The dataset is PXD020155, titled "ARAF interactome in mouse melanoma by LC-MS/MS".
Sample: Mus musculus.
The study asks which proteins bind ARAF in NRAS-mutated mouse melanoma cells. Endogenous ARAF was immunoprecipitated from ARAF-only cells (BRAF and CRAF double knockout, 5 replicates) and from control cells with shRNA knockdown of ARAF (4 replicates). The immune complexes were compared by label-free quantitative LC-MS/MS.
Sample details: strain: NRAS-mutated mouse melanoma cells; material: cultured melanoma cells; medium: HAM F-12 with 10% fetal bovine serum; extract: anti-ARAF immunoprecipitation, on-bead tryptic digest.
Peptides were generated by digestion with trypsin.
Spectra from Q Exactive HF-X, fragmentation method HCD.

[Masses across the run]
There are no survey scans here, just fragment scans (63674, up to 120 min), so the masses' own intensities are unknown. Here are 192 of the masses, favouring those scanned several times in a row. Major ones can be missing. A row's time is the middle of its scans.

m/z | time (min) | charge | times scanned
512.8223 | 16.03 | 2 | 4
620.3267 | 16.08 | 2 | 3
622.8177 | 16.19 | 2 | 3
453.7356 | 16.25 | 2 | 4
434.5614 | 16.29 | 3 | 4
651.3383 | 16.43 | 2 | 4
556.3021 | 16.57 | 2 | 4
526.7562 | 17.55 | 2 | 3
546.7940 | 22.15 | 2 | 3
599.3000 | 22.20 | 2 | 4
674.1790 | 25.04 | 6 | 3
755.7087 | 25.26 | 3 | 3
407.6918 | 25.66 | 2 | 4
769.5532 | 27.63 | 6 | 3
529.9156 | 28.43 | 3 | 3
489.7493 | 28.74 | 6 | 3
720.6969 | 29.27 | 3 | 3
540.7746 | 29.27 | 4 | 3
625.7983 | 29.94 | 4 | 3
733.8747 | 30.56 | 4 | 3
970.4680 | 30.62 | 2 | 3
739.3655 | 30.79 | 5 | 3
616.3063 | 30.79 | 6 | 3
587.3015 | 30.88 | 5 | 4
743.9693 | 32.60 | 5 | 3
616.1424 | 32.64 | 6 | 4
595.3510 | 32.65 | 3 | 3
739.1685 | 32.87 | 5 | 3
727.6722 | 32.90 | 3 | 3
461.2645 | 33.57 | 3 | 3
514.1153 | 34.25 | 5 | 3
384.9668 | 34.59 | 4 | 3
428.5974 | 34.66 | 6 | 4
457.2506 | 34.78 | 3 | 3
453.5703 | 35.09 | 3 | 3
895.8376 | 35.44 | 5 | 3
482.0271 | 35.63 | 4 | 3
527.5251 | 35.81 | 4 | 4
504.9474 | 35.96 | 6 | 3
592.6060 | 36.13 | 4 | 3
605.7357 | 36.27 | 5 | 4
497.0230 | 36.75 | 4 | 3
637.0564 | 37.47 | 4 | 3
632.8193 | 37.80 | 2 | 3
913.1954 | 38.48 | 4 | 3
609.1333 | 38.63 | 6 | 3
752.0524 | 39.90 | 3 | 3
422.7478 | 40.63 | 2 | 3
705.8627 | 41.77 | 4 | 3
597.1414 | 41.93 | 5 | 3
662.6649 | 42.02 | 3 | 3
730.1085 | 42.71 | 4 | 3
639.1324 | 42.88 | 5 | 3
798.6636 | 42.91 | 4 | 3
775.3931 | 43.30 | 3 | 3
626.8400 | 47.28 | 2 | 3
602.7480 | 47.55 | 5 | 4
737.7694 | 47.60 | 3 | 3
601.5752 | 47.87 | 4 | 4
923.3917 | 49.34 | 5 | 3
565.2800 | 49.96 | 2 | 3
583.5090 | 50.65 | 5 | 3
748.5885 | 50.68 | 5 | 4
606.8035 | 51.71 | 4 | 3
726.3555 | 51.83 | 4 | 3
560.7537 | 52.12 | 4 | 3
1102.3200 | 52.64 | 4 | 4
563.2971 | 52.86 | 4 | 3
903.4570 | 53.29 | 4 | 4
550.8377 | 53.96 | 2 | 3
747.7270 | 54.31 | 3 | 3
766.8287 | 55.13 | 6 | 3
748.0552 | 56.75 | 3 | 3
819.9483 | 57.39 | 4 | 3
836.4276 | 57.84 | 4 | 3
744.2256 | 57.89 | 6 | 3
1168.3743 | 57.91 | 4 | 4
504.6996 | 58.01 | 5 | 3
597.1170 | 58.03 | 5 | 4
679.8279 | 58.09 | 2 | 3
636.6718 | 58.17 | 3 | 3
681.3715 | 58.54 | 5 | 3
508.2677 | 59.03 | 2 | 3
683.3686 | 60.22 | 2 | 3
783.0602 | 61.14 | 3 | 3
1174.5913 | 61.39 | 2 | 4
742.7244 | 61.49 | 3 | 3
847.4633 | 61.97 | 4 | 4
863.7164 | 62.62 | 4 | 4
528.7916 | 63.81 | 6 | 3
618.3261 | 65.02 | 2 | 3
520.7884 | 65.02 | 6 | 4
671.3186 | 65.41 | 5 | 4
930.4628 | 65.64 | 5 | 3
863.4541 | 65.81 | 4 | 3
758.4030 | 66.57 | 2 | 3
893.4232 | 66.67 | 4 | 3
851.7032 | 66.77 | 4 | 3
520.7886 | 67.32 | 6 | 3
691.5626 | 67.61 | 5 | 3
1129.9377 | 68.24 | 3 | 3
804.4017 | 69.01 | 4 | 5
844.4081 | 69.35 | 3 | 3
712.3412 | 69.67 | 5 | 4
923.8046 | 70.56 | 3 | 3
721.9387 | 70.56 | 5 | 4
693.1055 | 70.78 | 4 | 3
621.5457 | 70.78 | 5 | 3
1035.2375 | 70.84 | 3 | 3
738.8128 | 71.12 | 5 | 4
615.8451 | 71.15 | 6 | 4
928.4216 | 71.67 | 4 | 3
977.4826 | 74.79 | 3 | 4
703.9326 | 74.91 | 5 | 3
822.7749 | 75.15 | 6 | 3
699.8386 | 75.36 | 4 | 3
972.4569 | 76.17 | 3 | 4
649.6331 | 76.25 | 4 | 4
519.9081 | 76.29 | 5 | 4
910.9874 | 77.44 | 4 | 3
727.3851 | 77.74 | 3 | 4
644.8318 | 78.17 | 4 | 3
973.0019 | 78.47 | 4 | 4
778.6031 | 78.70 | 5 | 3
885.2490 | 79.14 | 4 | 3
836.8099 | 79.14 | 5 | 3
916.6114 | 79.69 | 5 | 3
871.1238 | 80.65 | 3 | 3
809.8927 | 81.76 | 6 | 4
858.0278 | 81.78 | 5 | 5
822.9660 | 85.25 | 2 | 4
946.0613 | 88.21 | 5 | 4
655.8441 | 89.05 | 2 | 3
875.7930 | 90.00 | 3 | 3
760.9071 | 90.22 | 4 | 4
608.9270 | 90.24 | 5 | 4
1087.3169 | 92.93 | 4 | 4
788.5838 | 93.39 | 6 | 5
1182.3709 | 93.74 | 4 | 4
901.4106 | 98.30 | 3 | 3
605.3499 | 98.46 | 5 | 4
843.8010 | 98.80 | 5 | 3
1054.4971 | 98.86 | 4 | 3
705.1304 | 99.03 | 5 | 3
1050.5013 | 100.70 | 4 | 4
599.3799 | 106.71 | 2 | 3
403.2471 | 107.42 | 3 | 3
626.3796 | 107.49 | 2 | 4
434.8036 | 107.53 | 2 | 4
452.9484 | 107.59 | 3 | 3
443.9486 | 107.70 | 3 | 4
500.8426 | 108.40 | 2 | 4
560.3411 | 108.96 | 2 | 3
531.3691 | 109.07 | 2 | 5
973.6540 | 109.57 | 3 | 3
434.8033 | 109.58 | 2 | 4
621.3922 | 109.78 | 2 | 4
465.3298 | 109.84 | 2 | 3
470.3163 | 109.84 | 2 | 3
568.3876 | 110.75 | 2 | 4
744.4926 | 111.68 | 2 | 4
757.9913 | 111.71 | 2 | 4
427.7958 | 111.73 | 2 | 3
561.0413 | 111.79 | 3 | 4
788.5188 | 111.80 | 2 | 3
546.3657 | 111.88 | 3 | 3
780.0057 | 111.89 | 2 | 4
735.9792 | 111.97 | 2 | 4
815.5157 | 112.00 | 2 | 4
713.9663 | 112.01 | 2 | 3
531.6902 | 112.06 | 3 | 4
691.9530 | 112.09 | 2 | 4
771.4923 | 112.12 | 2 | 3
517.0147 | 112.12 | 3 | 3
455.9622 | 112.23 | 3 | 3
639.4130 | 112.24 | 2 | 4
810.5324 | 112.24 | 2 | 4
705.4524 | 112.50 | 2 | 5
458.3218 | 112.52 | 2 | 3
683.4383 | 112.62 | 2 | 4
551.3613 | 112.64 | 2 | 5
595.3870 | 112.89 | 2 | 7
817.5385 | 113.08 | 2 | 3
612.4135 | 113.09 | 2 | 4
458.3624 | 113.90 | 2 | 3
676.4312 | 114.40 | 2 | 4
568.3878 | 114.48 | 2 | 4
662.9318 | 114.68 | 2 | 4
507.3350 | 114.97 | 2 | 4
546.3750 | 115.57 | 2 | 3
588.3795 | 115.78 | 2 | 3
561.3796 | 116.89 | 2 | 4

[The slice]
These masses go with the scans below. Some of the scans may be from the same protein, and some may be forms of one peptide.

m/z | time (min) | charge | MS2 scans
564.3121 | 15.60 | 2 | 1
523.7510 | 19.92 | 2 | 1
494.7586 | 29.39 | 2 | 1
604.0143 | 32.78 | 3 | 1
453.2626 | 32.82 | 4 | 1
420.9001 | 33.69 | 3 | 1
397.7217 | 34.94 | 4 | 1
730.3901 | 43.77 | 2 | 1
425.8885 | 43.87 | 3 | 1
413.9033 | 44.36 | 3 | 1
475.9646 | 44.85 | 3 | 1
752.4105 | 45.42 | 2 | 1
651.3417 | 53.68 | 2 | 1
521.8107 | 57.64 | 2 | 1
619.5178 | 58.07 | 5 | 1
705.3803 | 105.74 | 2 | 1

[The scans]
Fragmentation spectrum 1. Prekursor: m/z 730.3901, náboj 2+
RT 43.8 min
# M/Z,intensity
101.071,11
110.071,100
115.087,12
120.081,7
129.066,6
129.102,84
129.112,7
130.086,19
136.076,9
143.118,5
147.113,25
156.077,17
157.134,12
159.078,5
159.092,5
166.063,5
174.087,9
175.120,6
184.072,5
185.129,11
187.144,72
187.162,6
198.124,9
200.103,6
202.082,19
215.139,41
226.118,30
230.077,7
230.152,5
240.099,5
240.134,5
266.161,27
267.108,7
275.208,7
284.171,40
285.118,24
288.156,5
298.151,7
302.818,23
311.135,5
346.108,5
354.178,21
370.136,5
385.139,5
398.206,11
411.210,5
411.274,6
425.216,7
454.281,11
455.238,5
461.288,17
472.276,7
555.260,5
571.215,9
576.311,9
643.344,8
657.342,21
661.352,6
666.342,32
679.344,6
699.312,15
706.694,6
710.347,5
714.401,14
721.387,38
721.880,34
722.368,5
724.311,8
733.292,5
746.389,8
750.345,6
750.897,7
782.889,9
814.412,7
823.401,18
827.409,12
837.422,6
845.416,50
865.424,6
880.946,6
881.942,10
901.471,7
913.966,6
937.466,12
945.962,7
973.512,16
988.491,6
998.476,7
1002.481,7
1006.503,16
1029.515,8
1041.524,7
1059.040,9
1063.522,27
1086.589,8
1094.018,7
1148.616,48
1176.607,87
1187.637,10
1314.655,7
Matched peaks: 147.113 -> y1 +K, 284.171 -> y2 +H, 454.281 -> y4 +GL, 746.389 -> y6 +YE, 988.491 -> y8 +LE, 185.129 -> b2 +AL, 472.276 -> b4 +MR, 714.401 -> b6 +LE, 1006.503 -> b8 +YE, 1063.522 -> b9 +G, 1176.607 -> b10 +L, 657.342 -> b11^2 +H, 129.102 -> y1-18, 130.086 -> y1-17, 266.161 -> y2-18, 455.238 -> b4-17, 157.134 -> a2, 1148.616 -> a10, 721.387 -> parent-18^2, 721.880 -> parent-17^2, 110.071 -> immonium H, 129.112 -> immonium R, 136.076 -> immonium Y
Ranked matches: {"ALMRLEYEGLHK": 0.99}

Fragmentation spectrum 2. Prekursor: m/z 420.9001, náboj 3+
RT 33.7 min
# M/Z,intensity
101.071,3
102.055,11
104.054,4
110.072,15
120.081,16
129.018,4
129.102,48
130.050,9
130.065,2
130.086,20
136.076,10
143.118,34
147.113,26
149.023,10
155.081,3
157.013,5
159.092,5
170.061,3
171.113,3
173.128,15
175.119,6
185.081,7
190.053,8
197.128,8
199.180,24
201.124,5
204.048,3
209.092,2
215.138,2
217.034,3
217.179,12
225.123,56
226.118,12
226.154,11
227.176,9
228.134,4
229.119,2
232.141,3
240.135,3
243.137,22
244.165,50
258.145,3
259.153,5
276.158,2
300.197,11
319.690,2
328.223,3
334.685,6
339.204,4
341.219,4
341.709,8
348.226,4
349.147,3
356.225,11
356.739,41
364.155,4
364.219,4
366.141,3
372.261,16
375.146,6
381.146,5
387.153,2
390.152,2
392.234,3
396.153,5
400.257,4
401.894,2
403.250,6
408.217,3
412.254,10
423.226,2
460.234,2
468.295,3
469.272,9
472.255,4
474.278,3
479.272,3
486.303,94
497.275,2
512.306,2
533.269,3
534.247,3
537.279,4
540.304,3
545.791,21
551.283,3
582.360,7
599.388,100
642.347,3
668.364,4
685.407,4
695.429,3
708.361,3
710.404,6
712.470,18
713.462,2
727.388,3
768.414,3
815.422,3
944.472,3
Matched peaks: 147.113 -> y1 +K, 276.158 -> y2 +E, 423.226 -> y3 +F, 551.283 -> y4 +Q, 472.255 -> y7^2 +RVH, 545.791 -> y8^2 +F, 401.894 -> y9^3 +I, 171.113 -> b2 +GI, 474.278 -> b4 +FR, 710.404 -> b6 +VH, 129.102 -> y1-18, 130.086 -> y1-17, 258.145 -> y2-18, 533.269 -> y4-18, 534.247 -> y4-17, 537.279 -> y8-17^2, 143.118 -> a2, 101.071 -> immonium Q, 102.055 -> immonium E, 110.072 -> immonium H, 120.081 -> immonium F
Ranked matches: {"GIFRVHQFEK": 0.99}

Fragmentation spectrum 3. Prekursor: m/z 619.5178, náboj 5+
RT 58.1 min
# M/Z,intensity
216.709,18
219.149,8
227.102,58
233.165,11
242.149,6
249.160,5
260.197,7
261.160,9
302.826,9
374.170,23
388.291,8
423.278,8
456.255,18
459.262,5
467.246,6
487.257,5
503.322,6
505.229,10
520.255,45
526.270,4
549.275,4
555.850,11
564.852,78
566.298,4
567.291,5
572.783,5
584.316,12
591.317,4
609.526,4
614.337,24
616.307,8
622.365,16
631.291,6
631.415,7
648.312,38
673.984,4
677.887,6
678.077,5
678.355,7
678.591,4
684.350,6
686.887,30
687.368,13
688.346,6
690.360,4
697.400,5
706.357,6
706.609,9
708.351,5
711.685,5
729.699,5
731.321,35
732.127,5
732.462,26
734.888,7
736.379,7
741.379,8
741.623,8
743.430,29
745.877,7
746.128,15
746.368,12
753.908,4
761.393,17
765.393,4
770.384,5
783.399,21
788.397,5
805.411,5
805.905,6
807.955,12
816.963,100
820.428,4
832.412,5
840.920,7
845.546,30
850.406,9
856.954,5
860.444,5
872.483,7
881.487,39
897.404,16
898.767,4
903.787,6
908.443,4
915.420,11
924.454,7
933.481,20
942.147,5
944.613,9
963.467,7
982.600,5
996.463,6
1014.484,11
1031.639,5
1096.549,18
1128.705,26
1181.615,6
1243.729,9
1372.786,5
Matched peaks: 260.197 -> y2 +LK, 1181.615 -> y10, 591.317 -> y10^2, 684.350 -> y11^2 +W, 734.888 -> y12^2 +T, 783.399 -> y13^2 +P, 840.920 -> y14^2 +D, 903.787 -> y22^3, 881.487 -> b8, 832.412 -> y14-17^2
Ranked matches: {"LGTINERPEFQKDPTWSETGDRYLLK": 0.90}

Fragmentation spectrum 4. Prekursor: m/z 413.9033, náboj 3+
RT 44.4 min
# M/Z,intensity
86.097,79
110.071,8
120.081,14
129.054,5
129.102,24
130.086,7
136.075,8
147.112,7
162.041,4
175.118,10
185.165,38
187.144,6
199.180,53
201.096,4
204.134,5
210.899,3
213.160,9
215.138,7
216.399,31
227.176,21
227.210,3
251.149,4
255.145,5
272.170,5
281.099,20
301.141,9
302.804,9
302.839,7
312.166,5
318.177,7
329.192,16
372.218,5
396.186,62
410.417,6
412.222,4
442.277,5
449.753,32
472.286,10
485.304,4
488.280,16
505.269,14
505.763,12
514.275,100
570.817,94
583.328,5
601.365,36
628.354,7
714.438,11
Matched peaks: 175.118 -> y1 +R, 272.170 -> y2 +P, 329.192 -> y3 +G, 442.277 -> y4 +L, 628.354 -> y5 +W, 449.753 -> y7^2 +NR, 514.275 -> y8^2 +E, 570.817 -> y9^2 +L, 213.160 -> b2 +VL, 255.145 -> y2-17, 312.166 -> y3-17, 505.269 -> y8-18^2, 505.763 -> y8-17^2, 185.165 -> a2, 86.097 -> immonium L/I
Ranked matches: {"VLENRWLGPR": 0.99}

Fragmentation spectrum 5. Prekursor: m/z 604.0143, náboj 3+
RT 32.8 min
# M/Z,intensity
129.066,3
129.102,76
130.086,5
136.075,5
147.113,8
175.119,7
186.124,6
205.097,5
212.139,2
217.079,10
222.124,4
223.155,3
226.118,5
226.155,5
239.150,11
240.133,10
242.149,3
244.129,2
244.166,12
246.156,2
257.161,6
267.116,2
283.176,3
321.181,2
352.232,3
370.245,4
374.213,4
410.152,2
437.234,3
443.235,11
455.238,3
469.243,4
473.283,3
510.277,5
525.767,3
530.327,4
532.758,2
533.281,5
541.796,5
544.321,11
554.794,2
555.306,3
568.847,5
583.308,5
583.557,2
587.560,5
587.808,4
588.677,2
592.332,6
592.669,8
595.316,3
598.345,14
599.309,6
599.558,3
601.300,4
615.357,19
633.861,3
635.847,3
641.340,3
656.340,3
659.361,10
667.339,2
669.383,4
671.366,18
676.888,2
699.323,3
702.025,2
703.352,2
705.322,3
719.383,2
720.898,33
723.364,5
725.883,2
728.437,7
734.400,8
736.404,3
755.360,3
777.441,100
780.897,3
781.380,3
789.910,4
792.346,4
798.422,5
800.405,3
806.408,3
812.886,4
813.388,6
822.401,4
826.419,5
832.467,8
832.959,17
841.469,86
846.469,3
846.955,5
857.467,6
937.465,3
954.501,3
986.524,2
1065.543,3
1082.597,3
Matched peaks: 175.119 -> y1 +R, 246.156 -> y2 +A, 374.213 -> y3 +Q, 473.283 -> y4 +V, 544.321 -> y5 +A, 615.357 -> y6 +A, 728.437 -> y7 +I, 635.847 -> y11^2, 671.366 -> y12^2 +A, 720.898 -> y13^2 +V, 777.441 -> y14^2 +L, 841.469 -> y15^2 +Q, 257.161 -> b2 +KQ, 370.245 -> b3 +L, 1082.597 -> b9, 541.796 -> b9^2, 598.345 -> b10^2 +I, 633.861 -> b11^2 +A, 669.383 -> b12^2 +A, 832.467 -> y15-18^2, 832.959 -> y15-17^2, 239.150 -> b2-18, 240.133 -> b2-17, 352.232 -> b3-18, 226.155 -> b4-18^2, 242.149 -> int(QL)
Ranked matches: {"KQLVAREQEIAAVQAR": 0.99}

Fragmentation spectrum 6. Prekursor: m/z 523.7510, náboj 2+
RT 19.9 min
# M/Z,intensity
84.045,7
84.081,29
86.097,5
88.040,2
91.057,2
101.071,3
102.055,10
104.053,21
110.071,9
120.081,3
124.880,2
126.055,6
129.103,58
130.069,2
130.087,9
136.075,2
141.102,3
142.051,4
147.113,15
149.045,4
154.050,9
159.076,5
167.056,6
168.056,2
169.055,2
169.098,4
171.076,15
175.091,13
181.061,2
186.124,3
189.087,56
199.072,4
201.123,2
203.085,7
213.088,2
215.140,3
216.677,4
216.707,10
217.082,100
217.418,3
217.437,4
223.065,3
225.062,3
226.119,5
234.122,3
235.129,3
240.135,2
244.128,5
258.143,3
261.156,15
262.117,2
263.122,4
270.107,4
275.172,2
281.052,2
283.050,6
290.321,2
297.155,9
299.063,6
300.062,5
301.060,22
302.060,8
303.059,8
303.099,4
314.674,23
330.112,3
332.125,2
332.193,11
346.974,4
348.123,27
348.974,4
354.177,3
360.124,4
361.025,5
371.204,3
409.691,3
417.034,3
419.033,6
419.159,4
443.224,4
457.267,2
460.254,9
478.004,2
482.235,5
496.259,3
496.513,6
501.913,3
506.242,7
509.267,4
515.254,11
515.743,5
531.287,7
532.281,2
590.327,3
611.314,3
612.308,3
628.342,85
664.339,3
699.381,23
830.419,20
Matched peaks: 147.113 -> y1 +K, 275.172 -> y2 +Q, 332.193 -> y3 +G, 460.254 -> y4 +Q, 531.287 -> y5 +A, 628.342 -> y6 +P, 314.674 -> y6^2, 699.381 -> y7 +A, 830.419 -> y8 +M, 217.082 -> b2 +SE, 348.123 -> b3 +M, 419.159 -> b4 +A, 129.103 -> y1-18, 130.087 -> y1-17, 258.143 -> y2-17, 443.224 -> y4-17, 611.314 -> y6-17, 199.072 -> b2-18, 330.112 -> b3-18, 189.087 -> a2, 141.102 -> int(AP-28), 169.098 -> int(AP), 175.091 -> int(MA-28), 203.085 -> int(MA), 240.135 -> int(APA), 297.155 -> int(PAQ), 332.125 -> int(EMA), 354.177 -> int(PAQG), 482.235 -> int(PAQGQ), 84.045 -> immonium E-18, 84.081 -> immonium K-17, 101.071 -> immonium Q, 102.055 -> immonium E, 104.053 -> immonium M
Ranked matches: {"SEMAPAQGQK": 0.99}

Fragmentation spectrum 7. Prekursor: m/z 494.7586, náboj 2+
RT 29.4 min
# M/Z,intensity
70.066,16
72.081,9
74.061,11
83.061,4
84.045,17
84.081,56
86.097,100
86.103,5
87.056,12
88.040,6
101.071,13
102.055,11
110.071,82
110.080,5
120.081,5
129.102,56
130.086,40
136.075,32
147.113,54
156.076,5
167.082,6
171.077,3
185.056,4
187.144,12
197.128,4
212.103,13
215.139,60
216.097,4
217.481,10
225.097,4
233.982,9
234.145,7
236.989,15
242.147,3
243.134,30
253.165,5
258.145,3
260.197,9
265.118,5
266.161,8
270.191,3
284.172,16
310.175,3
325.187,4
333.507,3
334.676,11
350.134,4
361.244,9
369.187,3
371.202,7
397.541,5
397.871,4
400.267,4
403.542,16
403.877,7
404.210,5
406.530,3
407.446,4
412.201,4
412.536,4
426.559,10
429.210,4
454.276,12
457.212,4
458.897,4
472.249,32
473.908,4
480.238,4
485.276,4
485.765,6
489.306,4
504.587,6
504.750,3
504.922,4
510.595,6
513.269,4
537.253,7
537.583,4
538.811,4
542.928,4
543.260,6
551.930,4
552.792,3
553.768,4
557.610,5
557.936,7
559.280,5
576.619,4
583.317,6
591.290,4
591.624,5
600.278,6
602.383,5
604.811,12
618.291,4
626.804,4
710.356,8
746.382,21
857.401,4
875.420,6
Compared with scan 1, this peptide measures about 471.26 Da lighter. The peaks in common include that scan's y1, y2, y4 and y6. Moved by the same mass: that scan's b6 to 243.134 (b2 here).
Matched peaks: 147.113 -> y1 +K, 284.172 -> y2 +H, 454.276 -> y4 +GL, 583.317 -> y5 +E, 746.382 -> y6 +Y, 875.420 -> y7 +E, 243.134 -> b2 +LE, 129.102 -> y1-18, 130.086 -> y1-17, 266.161 -> y2-18, 429.210 -> y7-18^2, 215.139 -> a2, 350.134 -> int(YEG), 84.045 -> immonium E-18, 84.081 -> immonium K-17, 86.097 -> immonium L/I, 102.055 -> immonium E, 110.071 -> immonium H, 136.075 -> immonium Y
Ranked matches: {"LEYEGLHK": 0.99}

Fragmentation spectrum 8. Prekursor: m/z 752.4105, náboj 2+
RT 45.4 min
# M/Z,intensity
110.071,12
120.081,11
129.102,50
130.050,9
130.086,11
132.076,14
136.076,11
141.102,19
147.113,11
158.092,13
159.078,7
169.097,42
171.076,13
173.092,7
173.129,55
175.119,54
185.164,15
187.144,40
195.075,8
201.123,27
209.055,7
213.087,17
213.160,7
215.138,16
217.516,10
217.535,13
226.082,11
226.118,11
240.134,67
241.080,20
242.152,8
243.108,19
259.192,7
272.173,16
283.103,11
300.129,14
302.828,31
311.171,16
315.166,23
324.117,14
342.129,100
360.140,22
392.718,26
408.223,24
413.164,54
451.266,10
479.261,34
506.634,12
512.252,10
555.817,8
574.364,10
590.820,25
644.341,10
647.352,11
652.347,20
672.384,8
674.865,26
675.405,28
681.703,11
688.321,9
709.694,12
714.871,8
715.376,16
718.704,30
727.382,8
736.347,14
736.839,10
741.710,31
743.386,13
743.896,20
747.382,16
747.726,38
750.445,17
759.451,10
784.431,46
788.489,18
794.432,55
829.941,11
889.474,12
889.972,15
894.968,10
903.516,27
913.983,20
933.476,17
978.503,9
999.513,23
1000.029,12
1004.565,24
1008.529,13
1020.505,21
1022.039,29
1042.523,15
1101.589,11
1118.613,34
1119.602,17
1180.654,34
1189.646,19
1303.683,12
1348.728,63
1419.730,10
Matched peaks: 147.113 -> y1 +K, 574.364 -> y5, 675.405 -> y6 +T, 788.489 -> y7 +I, 903.516 -> y8 +D, 1004.565 -> y9 +T, 1118.613 -> y10 +N, 1189.646 -> y11 +A, 1303.683 -> y12 +N, 652.347 -> y12^2, 201.123 -> b2 +SL, 315.166 -> b3 +N, 129.102 -> y1-18, 130.086 -> y1-17, 1101.589 -> y10-17, 173.129 -> a2, 743.386 -> parent-18^2, 743.896 -> parent-17^2
Ranked matches: {"SLNANTDITSLARK": 0.99}

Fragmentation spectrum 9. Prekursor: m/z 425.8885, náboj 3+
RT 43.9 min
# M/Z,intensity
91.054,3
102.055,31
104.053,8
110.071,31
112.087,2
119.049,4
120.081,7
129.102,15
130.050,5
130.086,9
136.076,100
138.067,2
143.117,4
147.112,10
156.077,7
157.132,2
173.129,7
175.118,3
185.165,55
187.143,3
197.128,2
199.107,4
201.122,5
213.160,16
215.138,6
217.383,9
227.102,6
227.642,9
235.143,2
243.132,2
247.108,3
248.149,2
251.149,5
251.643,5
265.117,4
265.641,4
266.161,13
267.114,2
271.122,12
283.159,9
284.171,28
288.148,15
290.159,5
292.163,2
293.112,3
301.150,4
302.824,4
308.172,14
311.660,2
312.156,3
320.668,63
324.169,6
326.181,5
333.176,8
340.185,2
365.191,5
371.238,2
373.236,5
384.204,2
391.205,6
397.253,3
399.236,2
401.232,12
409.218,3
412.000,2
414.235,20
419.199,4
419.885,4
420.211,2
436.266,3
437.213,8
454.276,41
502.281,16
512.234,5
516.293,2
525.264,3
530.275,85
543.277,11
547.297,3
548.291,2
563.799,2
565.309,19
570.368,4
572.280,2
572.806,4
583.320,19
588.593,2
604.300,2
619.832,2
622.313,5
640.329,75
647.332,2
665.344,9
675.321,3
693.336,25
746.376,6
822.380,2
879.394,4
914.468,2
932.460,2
Against scan 1, this peptide measures about 184.12 Da lighter. Recurring here: that scan's y1, y2, y4 and y6. Moved by the same mass: scan 1's b4 to 288.148 (b2 here), b6 to 530.275 (b4 here), b8 to 822.380 (b6 here), b9 to 879.394 (b7 here).
Matched peaks: 147.112 -> y1 +K, 284.171 -> y2 +H, 397.253 -> y3 +L, 454.276 -> y4 +G, 227.642 -> y4^2, 583.320 -> y5 +E, 292.163 -> y5^2, 746.376 -> y6 +Y, 572.806 -> y9^2 +RLE, 288.148 -> b2 +MR, 401.232 -> b3 +L, 201.122 -> b3^2, 530.275 -> b4 +E, 265.641 -> b4^2, 693.336 -> b5 +Y, 822.380 -> b6 +E, 879.394 -> b7 +G, 129.102 -> y1-18, 130.086 -> y1-17, 266.161 -> y2-18, 436.266 -> y4-18, 565.309 -> y5-18, 283.159 -> y5-18^2, 563.799 -> y9-18^2, 271.122 -> b2-17, 384.204 -> b3-17, 675.321 -> b5-18, 373.236 -> a3, 502.281 -> a4, 665.344 -> a5, 419.885 -> parent-18^3, 420.211 -> parent-17^3, 215.138 -> int(LE-28), 243.132 -> int(LE), 251.149 -> int(LH), 265.117 -> int(EY-28), 293.112 -> int(EY), 308.172 -> int(GLH), 399.236 -> int(RLE), 437.213 -> int(EGLH), 102.055 -> immonium E, 104.053 -> immonium M, 110.071 -> immonium H, 112.087 -> immonium R-17, 136.076 -> immonium Y
Ranked matches: {"MRLEYEGLHK": 0.99}

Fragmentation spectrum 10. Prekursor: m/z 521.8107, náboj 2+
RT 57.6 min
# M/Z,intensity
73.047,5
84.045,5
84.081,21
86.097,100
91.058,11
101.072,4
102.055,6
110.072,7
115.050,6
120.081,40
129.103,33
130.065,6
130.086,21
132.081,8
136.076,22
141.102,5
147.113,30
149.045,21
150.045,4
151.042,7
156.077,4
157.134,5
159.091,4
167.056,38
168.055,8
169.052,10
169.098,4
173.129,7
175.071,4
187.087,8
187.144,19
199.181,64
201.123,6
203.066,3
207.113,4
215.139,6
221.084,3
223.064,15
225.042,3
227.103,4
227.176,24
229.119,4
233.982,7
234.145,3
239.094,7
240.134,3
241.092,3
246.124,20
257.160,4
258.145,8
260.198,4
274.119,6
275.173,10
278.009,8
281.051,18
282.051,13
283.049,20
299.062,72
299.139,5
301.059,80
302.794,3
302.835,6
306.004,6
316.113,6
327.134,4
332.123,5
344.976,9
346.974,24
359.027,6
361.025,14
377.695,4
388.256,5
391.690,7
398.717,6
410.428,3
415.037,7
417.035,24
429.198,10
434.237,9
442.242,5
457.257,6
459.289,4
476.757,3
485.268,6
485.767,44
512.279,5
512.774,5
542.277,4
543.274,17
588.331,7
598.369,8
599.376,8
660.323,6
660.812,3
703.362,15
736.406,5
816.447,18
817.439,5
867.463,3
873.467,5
Matched peaks: 147.113 -> y1 +K, 275.173 -> y2 +Q, 388.256 -> y3 +I, 459.289 -> y4 +A, 588.331 -> y5 +E, 703.362 -> y6 +D, 816.447 -> y7 +I, 227.176 -> b2 +LL, 129.103 -> y1-18, 130.086 -> y1-17, 257.160 -> y2-18, 258.145 -> y2-17, 199.181 -> a2, 316.113 -> int(DEA), 429.198 -> int(IDEA), 84.045 -> immonium E-18, 84.081 -> immonium K-17, 86.097 -> immonium L/I, 101.072 -> immonium Q, 102.055 -> immonium E
Ranked matches: {"LLIDEAIQK": 0.99}

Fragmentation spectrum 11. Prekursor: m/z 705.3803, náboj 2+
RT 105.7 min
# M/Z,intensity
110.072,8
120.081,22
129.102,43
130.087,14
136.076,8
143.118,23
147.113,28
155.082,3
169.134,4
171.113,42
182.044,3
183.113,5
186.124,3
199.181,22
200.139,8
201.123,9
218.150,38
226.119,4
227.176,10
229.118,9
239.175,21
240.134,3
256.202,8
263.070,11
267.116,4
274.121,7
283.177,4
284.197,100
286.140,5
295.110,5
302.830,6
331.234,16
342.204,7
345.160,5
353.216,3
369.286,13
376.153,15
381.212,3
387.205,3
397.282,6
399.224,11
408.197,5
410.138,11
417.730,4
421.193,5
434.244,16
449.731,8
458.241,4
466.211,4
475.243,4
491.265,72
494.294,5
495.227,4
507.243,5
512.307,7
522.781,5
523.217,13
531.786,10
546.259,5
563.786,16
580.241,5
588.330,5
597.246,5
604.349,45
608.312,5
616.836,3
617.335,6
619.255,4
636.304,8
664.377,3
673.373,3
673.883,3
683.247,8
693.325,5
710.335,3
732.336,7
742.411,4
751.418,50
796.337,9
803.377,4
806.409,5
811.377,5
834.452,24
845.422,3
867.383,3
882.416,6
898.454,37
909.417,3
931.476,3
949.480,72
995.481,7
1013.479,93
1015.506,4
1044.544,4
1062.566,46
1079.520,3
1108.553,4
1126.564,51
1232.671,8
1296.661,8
Matched peaks: 147.113 -> y1 +K, 218.150 -> y2 +A, 331.234 -> y3 +I, 434.244 -> y4 +C, 491.265 -> y5 +G, 604.349 -> y6 +L, 751.418 -> y7 +F, 898.454 -> y8 +M[Oxidation], 449.731 -> y8^2, 1013.479 -> y9 +D, 507.243 -> y9^2, 1126.564 -> y10 +L, 563.786 -> y10^2, 1296.661 -> y12 +GI, 171.113 -> b2 +LG, 284.197 -> b3 +I, 397.282 -> b4 +L, 512.307 -> b5 +D, 806.409 -> b7 +M[Oxidation]F, 1079.520 -> b10 +LGC, 129.102 -> y1-18, 130.087 -> y1-17, 200.139 -> y2-18, 201.123 -> y2-17, 834.452 -> y8-64, 417.730 -> y8-64^2, 949.480 -> y9-64, 475.243 -> y9-64^2, 1062.566 -> y10-64, 1108.553 -> y10-18, 531.786 -> y10-64^2, 1232.671 -> y12-64, 494.294 -> b5-18, 742.411 -> b7-64, 143.118 -> a2, 256.202 -> a3, 369.286 -> a4, 199.181 -> int(IL-28), 227.176 -> int(IL), 229.118 -> int(LD), 263.070 -> int(DM[Oxidation]), 267.116 -> int(M[Oxidation]F-28), 274.121 -> int(LGC), 295.110 -> int(M[Oxidation]F), 342.204 -> int(ILD), 345.160 -> int(GCIA), 376.153 -> int(LDM[Oxidation]), 387.205 -> int(LGCI), 399.224 -> int(GILD), 408.197 -> int(M[Oxidation]FL), 410.138 -> int(DM[Oxidation]F), 421.193 -> int(FLGC), 120.081 -> immonium F
Ranked matches: {"LGILDM[Oxidation]FLGCIAK": 0.99}

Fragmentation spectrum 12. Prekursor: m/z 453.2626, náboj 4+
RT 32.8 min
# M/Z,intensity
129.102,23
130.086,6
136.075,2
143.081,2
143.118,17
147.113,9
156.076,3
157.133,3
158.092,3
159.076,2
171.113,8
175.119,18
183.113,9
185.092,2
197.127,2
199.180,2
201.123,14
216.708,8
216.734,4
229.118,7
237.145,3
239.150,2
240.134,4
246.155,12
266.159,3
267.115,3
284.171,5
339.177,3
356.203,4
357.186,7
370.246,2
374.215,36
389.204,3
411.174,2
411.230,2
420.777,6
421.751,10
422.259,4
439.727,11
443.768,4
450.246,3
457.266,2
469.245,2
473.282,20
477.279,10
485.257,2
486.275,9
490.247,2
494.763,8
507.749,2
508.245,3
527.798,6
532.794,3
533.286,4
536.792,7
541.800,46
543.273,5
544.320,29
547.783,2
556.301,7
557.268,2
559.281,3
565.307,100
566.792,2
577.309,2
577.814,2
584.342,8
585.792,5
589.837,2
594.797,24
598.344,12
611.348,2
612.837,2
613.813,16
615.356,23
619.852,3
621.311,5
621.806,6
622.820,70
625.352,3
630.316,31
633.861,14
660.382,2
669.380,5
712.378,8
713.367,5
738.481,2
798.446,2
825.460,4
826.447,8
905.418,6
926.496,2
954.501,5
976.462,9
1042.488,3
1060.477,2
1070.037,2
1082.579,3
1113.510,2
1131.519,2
Same neutral mass as scan 5, in a different charge state and at about the same time. Shared peaks include scan 5's b11^2, b12^2, y1, y2, y3, y4, y5 and y6.
Matched peaks: 175.119 -> y1 +R, 246.155 -> y2 +A, 374.215 -> y3 +Q, 473.282 -> y4 +V, 237.145 -> y4^2, 544.320 -> y5 +A, 615.356 -> y6 +A, 370.246 -> b3 +KQL, 477.279 -> b8^2, 541.800 -> b9^2 +E, 598.344 -> b10^2 +I, 633.861 -> b11^2 +A, 669.380 -> b12^2 +A, 158.092 -> y1-17, 356.203 -> y3-18, 357.186 -> y3-17, 239.150 -> b2-18, 240.134 -> b2-17, 532.794 -> b9-18^2, 533.286 -> b9-17^2, 625.352 -> b11-17^2
Ranked matches: {"KQLVAREQEIAAVQAR": 0.99}

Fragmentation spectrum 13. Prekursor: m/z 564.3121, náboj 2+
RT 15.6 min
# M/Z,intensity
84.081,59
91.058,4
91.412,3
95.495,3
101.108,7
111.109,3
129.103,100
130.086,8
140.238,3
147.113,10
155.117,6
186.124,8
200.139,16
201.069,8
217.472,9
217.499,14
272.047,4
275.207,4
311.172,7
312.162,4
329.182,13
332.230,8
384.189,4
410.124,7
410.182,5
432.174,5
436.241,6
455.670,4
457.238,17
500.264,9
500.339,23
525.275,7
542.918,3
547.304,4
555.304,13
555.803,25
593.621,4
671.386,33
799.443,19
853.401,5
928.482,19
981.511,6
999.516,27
Matched peaks: 147.113 -> y1 +K, 275.207 -> y2 +K, 332.230 -> y3 +G, 671.386 -> y6 +PNQ, 799.443 -> y8 +GA, 928.482 -> y9 +E, 999.516 -> y10 +A, 500.264 -> y10^2, 200.139 -> b2 +KA, 329.182 -> b3 +E, 457.238 -> b5 +GA, 981.511 -> b10, 129.103 -> y1-18, 130.086 -> y1-17, 311.172 -> b3-18, 101.108 -> a1, 555.304 -> parent-18^2, 555.803 -> parent-17^2, 186.124 -> int(GK), 525.275 -> int(PNQGK), 84.081 -> immonium K-17
Ranked matches: {"KAEGAPNQGKK": 0.99}

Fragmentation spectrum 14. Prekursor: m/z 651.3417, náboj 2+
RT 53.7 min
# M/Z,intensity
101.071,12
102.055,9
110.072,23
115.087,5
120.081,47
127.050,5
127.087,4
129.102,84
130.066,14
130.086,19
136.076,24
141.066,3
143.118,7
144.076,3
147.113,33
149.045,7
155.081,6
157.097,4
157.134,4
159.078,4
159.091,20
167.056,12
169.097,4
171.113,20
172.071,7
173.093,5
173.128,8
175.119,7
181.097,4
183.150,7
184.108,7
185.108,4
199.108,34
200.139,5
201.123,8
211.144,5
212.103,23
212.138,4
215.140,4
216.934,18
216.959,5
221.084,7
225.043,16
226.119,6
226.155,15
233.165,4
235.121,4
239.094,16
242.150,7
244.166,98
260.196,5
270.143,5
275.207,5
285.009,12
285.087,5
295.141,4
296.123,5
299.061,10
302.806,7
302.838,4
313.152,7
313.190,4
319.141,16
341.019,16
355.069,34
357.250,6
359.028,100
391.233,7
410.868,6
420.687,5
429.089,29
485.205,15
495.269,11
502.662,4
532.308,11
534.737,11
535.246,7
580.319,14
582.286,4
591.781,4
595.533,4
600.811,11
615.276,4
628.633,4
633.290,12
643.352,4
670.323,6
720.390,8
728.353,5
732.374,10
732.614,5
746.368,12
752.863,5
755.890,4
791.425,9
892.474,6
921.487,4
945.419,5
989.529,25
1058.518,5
Matched peaks: 147.113 -> y1 +K, 244.166 -> y2 +P, 357.250 -> y3 +I, 720.390 -> y6 +SEF, 791.425 -> y7 +A, 892.474 -> y8 +T, 989.529 -> y9 +P, 495.269 -> y9^2, 600.811 -> y11^2 +PN, 199.108 -> b2 +TP, 313.152 -> b3 +N, 582.286 -> b6 +PTA, 945.419 -> b9 +SEF, 1058.518 -> b10 +I, 129.102 -> y1-18, 130.086 -> y1-17, 226.155 -> y2-18, 181.097 -> b2-18, 295.141 -> b3-18, 296.123 -> b3-17, 171.113 -> a2, 270.143 -> int(PTA), 633.290 -> int(PTASEF), 102.055 -> immonium E, 120.081 -> immonium F
Ranked matches: {"TPNPTASEFIPK": 0.99}

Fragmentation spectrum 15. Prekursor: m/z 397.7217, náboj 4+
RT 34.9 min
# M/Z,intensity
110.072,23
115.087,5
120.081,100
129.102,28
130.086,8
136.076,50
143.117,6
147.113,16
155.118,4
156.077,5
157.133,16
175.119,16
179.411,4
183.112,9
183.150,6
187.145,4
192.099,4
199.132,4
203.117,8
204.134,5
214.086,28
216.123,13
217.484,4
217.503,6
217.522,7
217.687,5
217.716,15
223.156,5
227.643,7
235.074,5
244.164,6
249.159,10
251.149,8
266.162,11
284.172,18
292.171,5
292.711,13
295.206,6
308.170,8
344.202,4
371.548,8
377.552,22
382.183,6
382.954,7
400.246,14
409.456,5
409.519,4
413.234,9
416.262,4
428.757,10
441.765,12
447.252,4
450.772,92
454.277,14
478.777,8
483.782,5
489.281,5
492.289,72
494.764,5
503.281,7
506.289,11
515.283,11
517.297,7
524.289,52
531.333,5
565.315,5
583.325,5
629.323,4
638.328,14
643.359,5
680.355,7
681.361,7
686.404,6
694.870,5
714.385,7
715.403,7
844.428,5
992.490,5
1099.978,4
Against scan 1, this peptide measures about 128.09 Da heavier. Recurring here: scan 1's y1, y2 and y4.
Matched peaks: 147.113 -> y1 +K, 284.172 -> y2 +H, 199.132 -> y3^2 +L, 454.277 -> y4 +G, 227.643 -> y4^2, 583.325 -> y5 +E, 494.764 -> y8^2 +LEY, 638.328 -> y10^2 +MR, 694.870 -> y11^2 +L, 503.281 -> b8^2, 129.102 -> y1-18, 130.086 -> y1-17, 266.162 -> y2-18, 565.315 -> y5-18, 629.323 -> y10-18^2, 183.112 -> b2-17, 292.171 -> b5-17^2, 413.234 -> b7-17^2, 308.170 -> int(GLH), 110.072 -> immonium H, 136.076 -> immonium Y
Ranked matches: {"KALMRLEYEGLHK": 0.99}

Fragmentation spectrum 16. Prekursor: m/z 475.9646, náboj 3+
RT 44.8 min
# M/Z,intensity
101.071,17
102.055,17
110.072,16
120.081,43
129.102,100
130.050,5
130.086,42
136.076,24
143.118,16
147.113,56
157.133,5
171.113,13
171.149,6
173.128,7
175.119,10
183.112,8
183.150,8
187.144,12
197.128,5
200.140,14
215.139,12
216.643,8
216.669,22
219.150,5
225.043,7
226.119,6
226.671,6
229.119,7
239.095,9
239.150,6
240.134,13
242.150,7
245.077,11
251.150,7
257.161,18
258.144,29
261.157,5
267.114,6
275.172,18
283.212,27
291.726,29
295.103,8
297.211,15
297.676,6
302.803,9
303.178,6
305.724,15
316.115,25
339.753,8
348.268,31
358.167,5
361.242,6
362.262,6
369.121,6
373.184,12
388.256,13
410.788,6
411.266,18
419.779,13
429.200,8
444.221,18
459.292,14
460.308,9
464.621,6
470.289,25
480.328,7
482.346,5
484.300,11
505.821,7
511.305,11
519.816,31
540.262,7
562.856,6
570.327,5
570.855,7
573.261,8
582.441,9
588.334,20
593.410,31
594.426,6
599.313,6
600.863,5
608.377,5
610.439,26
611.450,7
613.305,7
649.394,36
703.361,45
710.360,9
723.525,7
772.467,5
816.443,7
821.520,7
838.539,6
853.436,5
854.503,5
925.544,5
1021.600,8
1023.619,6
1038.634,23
Relative to scan 10, the neutral mass is about 383.27 Da heavier. Shared peaks include that scan's y1, y2, y3, y4, y5, y6 and y7. Shifted by that mass: that scan's b2 to 610.439 (b5 here).
Matched peaks: 147.113 -> y1 +K, 275.172 -> y2 +Q, 388.256 -> y3 +I, 459.292 -> y4 +A, 588.334 -> y5 +E, 703.361 -> y6 +D, 816.443 -> y7 +I, 649.394 -> y11^2, 610.439 -> b5, 305.724 -> b5^2, 723.525 -> b6 +I, 362.262 -> b6^2, 838.539 -> b7 +D, 419.779 -> b7^2, 484.300 -> b8^2 +E, 1038.634 -> b9 +A, 519.816 -> b9^2, 129.102 -> y1-18, 130.086 -> y1-17, 257.161 -> y2-18, 258.144 -> y2-17, 570.327 -> y5-18, 480.328 -> b4-17, 593.410 -> b5-17, 297.211 -> b5-17^2, 821.520 -> b7-17, 411.266 -> b7-17^2, 1021.600 -> b9-17, 511.305 -> b9-17^2, 582.441 -> a5, 470.289 -> parent-17^3, 316.115 -> int(DEA), 429.200 -> int(IDEA), 482.346 -> int(VRLL), 101.071 -> immonium Q, 102.055 -> immonium E
Ranked matches: {"KVRLLIDEAIQK": 0.99}

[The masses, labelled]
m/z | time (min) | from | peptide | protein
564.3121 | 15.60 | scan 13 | KAEGAPNQGKK | Rrbp1
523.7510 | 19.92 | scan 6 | SEMAPAQGQK | Rrbp1
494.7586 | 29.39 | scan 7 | LEYEGLHK | Mycbp2
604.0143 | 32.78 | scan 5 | KQLVAREQEIAAVQAR | Rrbp1
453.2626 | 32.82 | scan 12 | KQLVAREQEIAAVQAR | Rrbp1
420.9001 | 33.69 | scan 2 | GIFRVHQFEK | Sars1
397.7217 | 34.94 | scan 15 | KALMRLEYEGLHK | Mycbp2
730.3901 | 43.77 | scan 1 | ALMRLEYEGLHK | Mycbp2
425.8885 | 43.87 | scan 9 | MRLEYEGLHK | Mycbp2
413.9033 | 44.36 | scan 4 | VLENRWLGPR | Mycbp2
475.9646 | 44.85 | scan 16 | KVRLLIDEAIQK | Sars1
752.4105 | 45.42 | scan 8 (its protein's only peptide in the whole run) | SLNANTDITSLARK | Kifap3 (rests on one peptide)
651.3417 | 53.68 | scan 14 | TPNPTASEFIPK | Pan3
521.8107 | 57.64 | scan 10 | LLIDEAIQK | Sars1
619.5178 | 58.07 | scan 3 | LGTINERPEFQKDPTWSETGDRYLLK | Pan3
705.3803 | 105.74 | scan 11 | LGILDM[Oxidation]FLGCIAK | Mycbp2

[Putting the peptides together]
- Scans 1, 4, 7, 9, 11 and 15: 6 peptides of E3 ubiquitin-protein ligase MYCBP2 (Mycbp2, Q7TPH6). These scans cover residues 4174-4186, 4529-4538 and 4575-4587 of its 4749 residues.
- Scans 2, 10 and 16: 3 peptides of Serine--tRNA ligase, cytoplasmic (Sars1, P26638). These scans cover residues 105-116 and 314-323 of its 512 residues.
- Scans 3 and 14: 2 peptides of PAN2-PAN3 deadenylation complex subunit Pan3 (Pan3, Q640Q5). These scans cover residues 285-296 and 787-812 of its 887 residues.
- Scans 5, 6, 12 and 13: 3 peptides of Ribosome-binding protein 1 (Rrbp1, Q99PL5). These scans cover residues 772-782, 803-812 and 949-964 of its 1605 residues.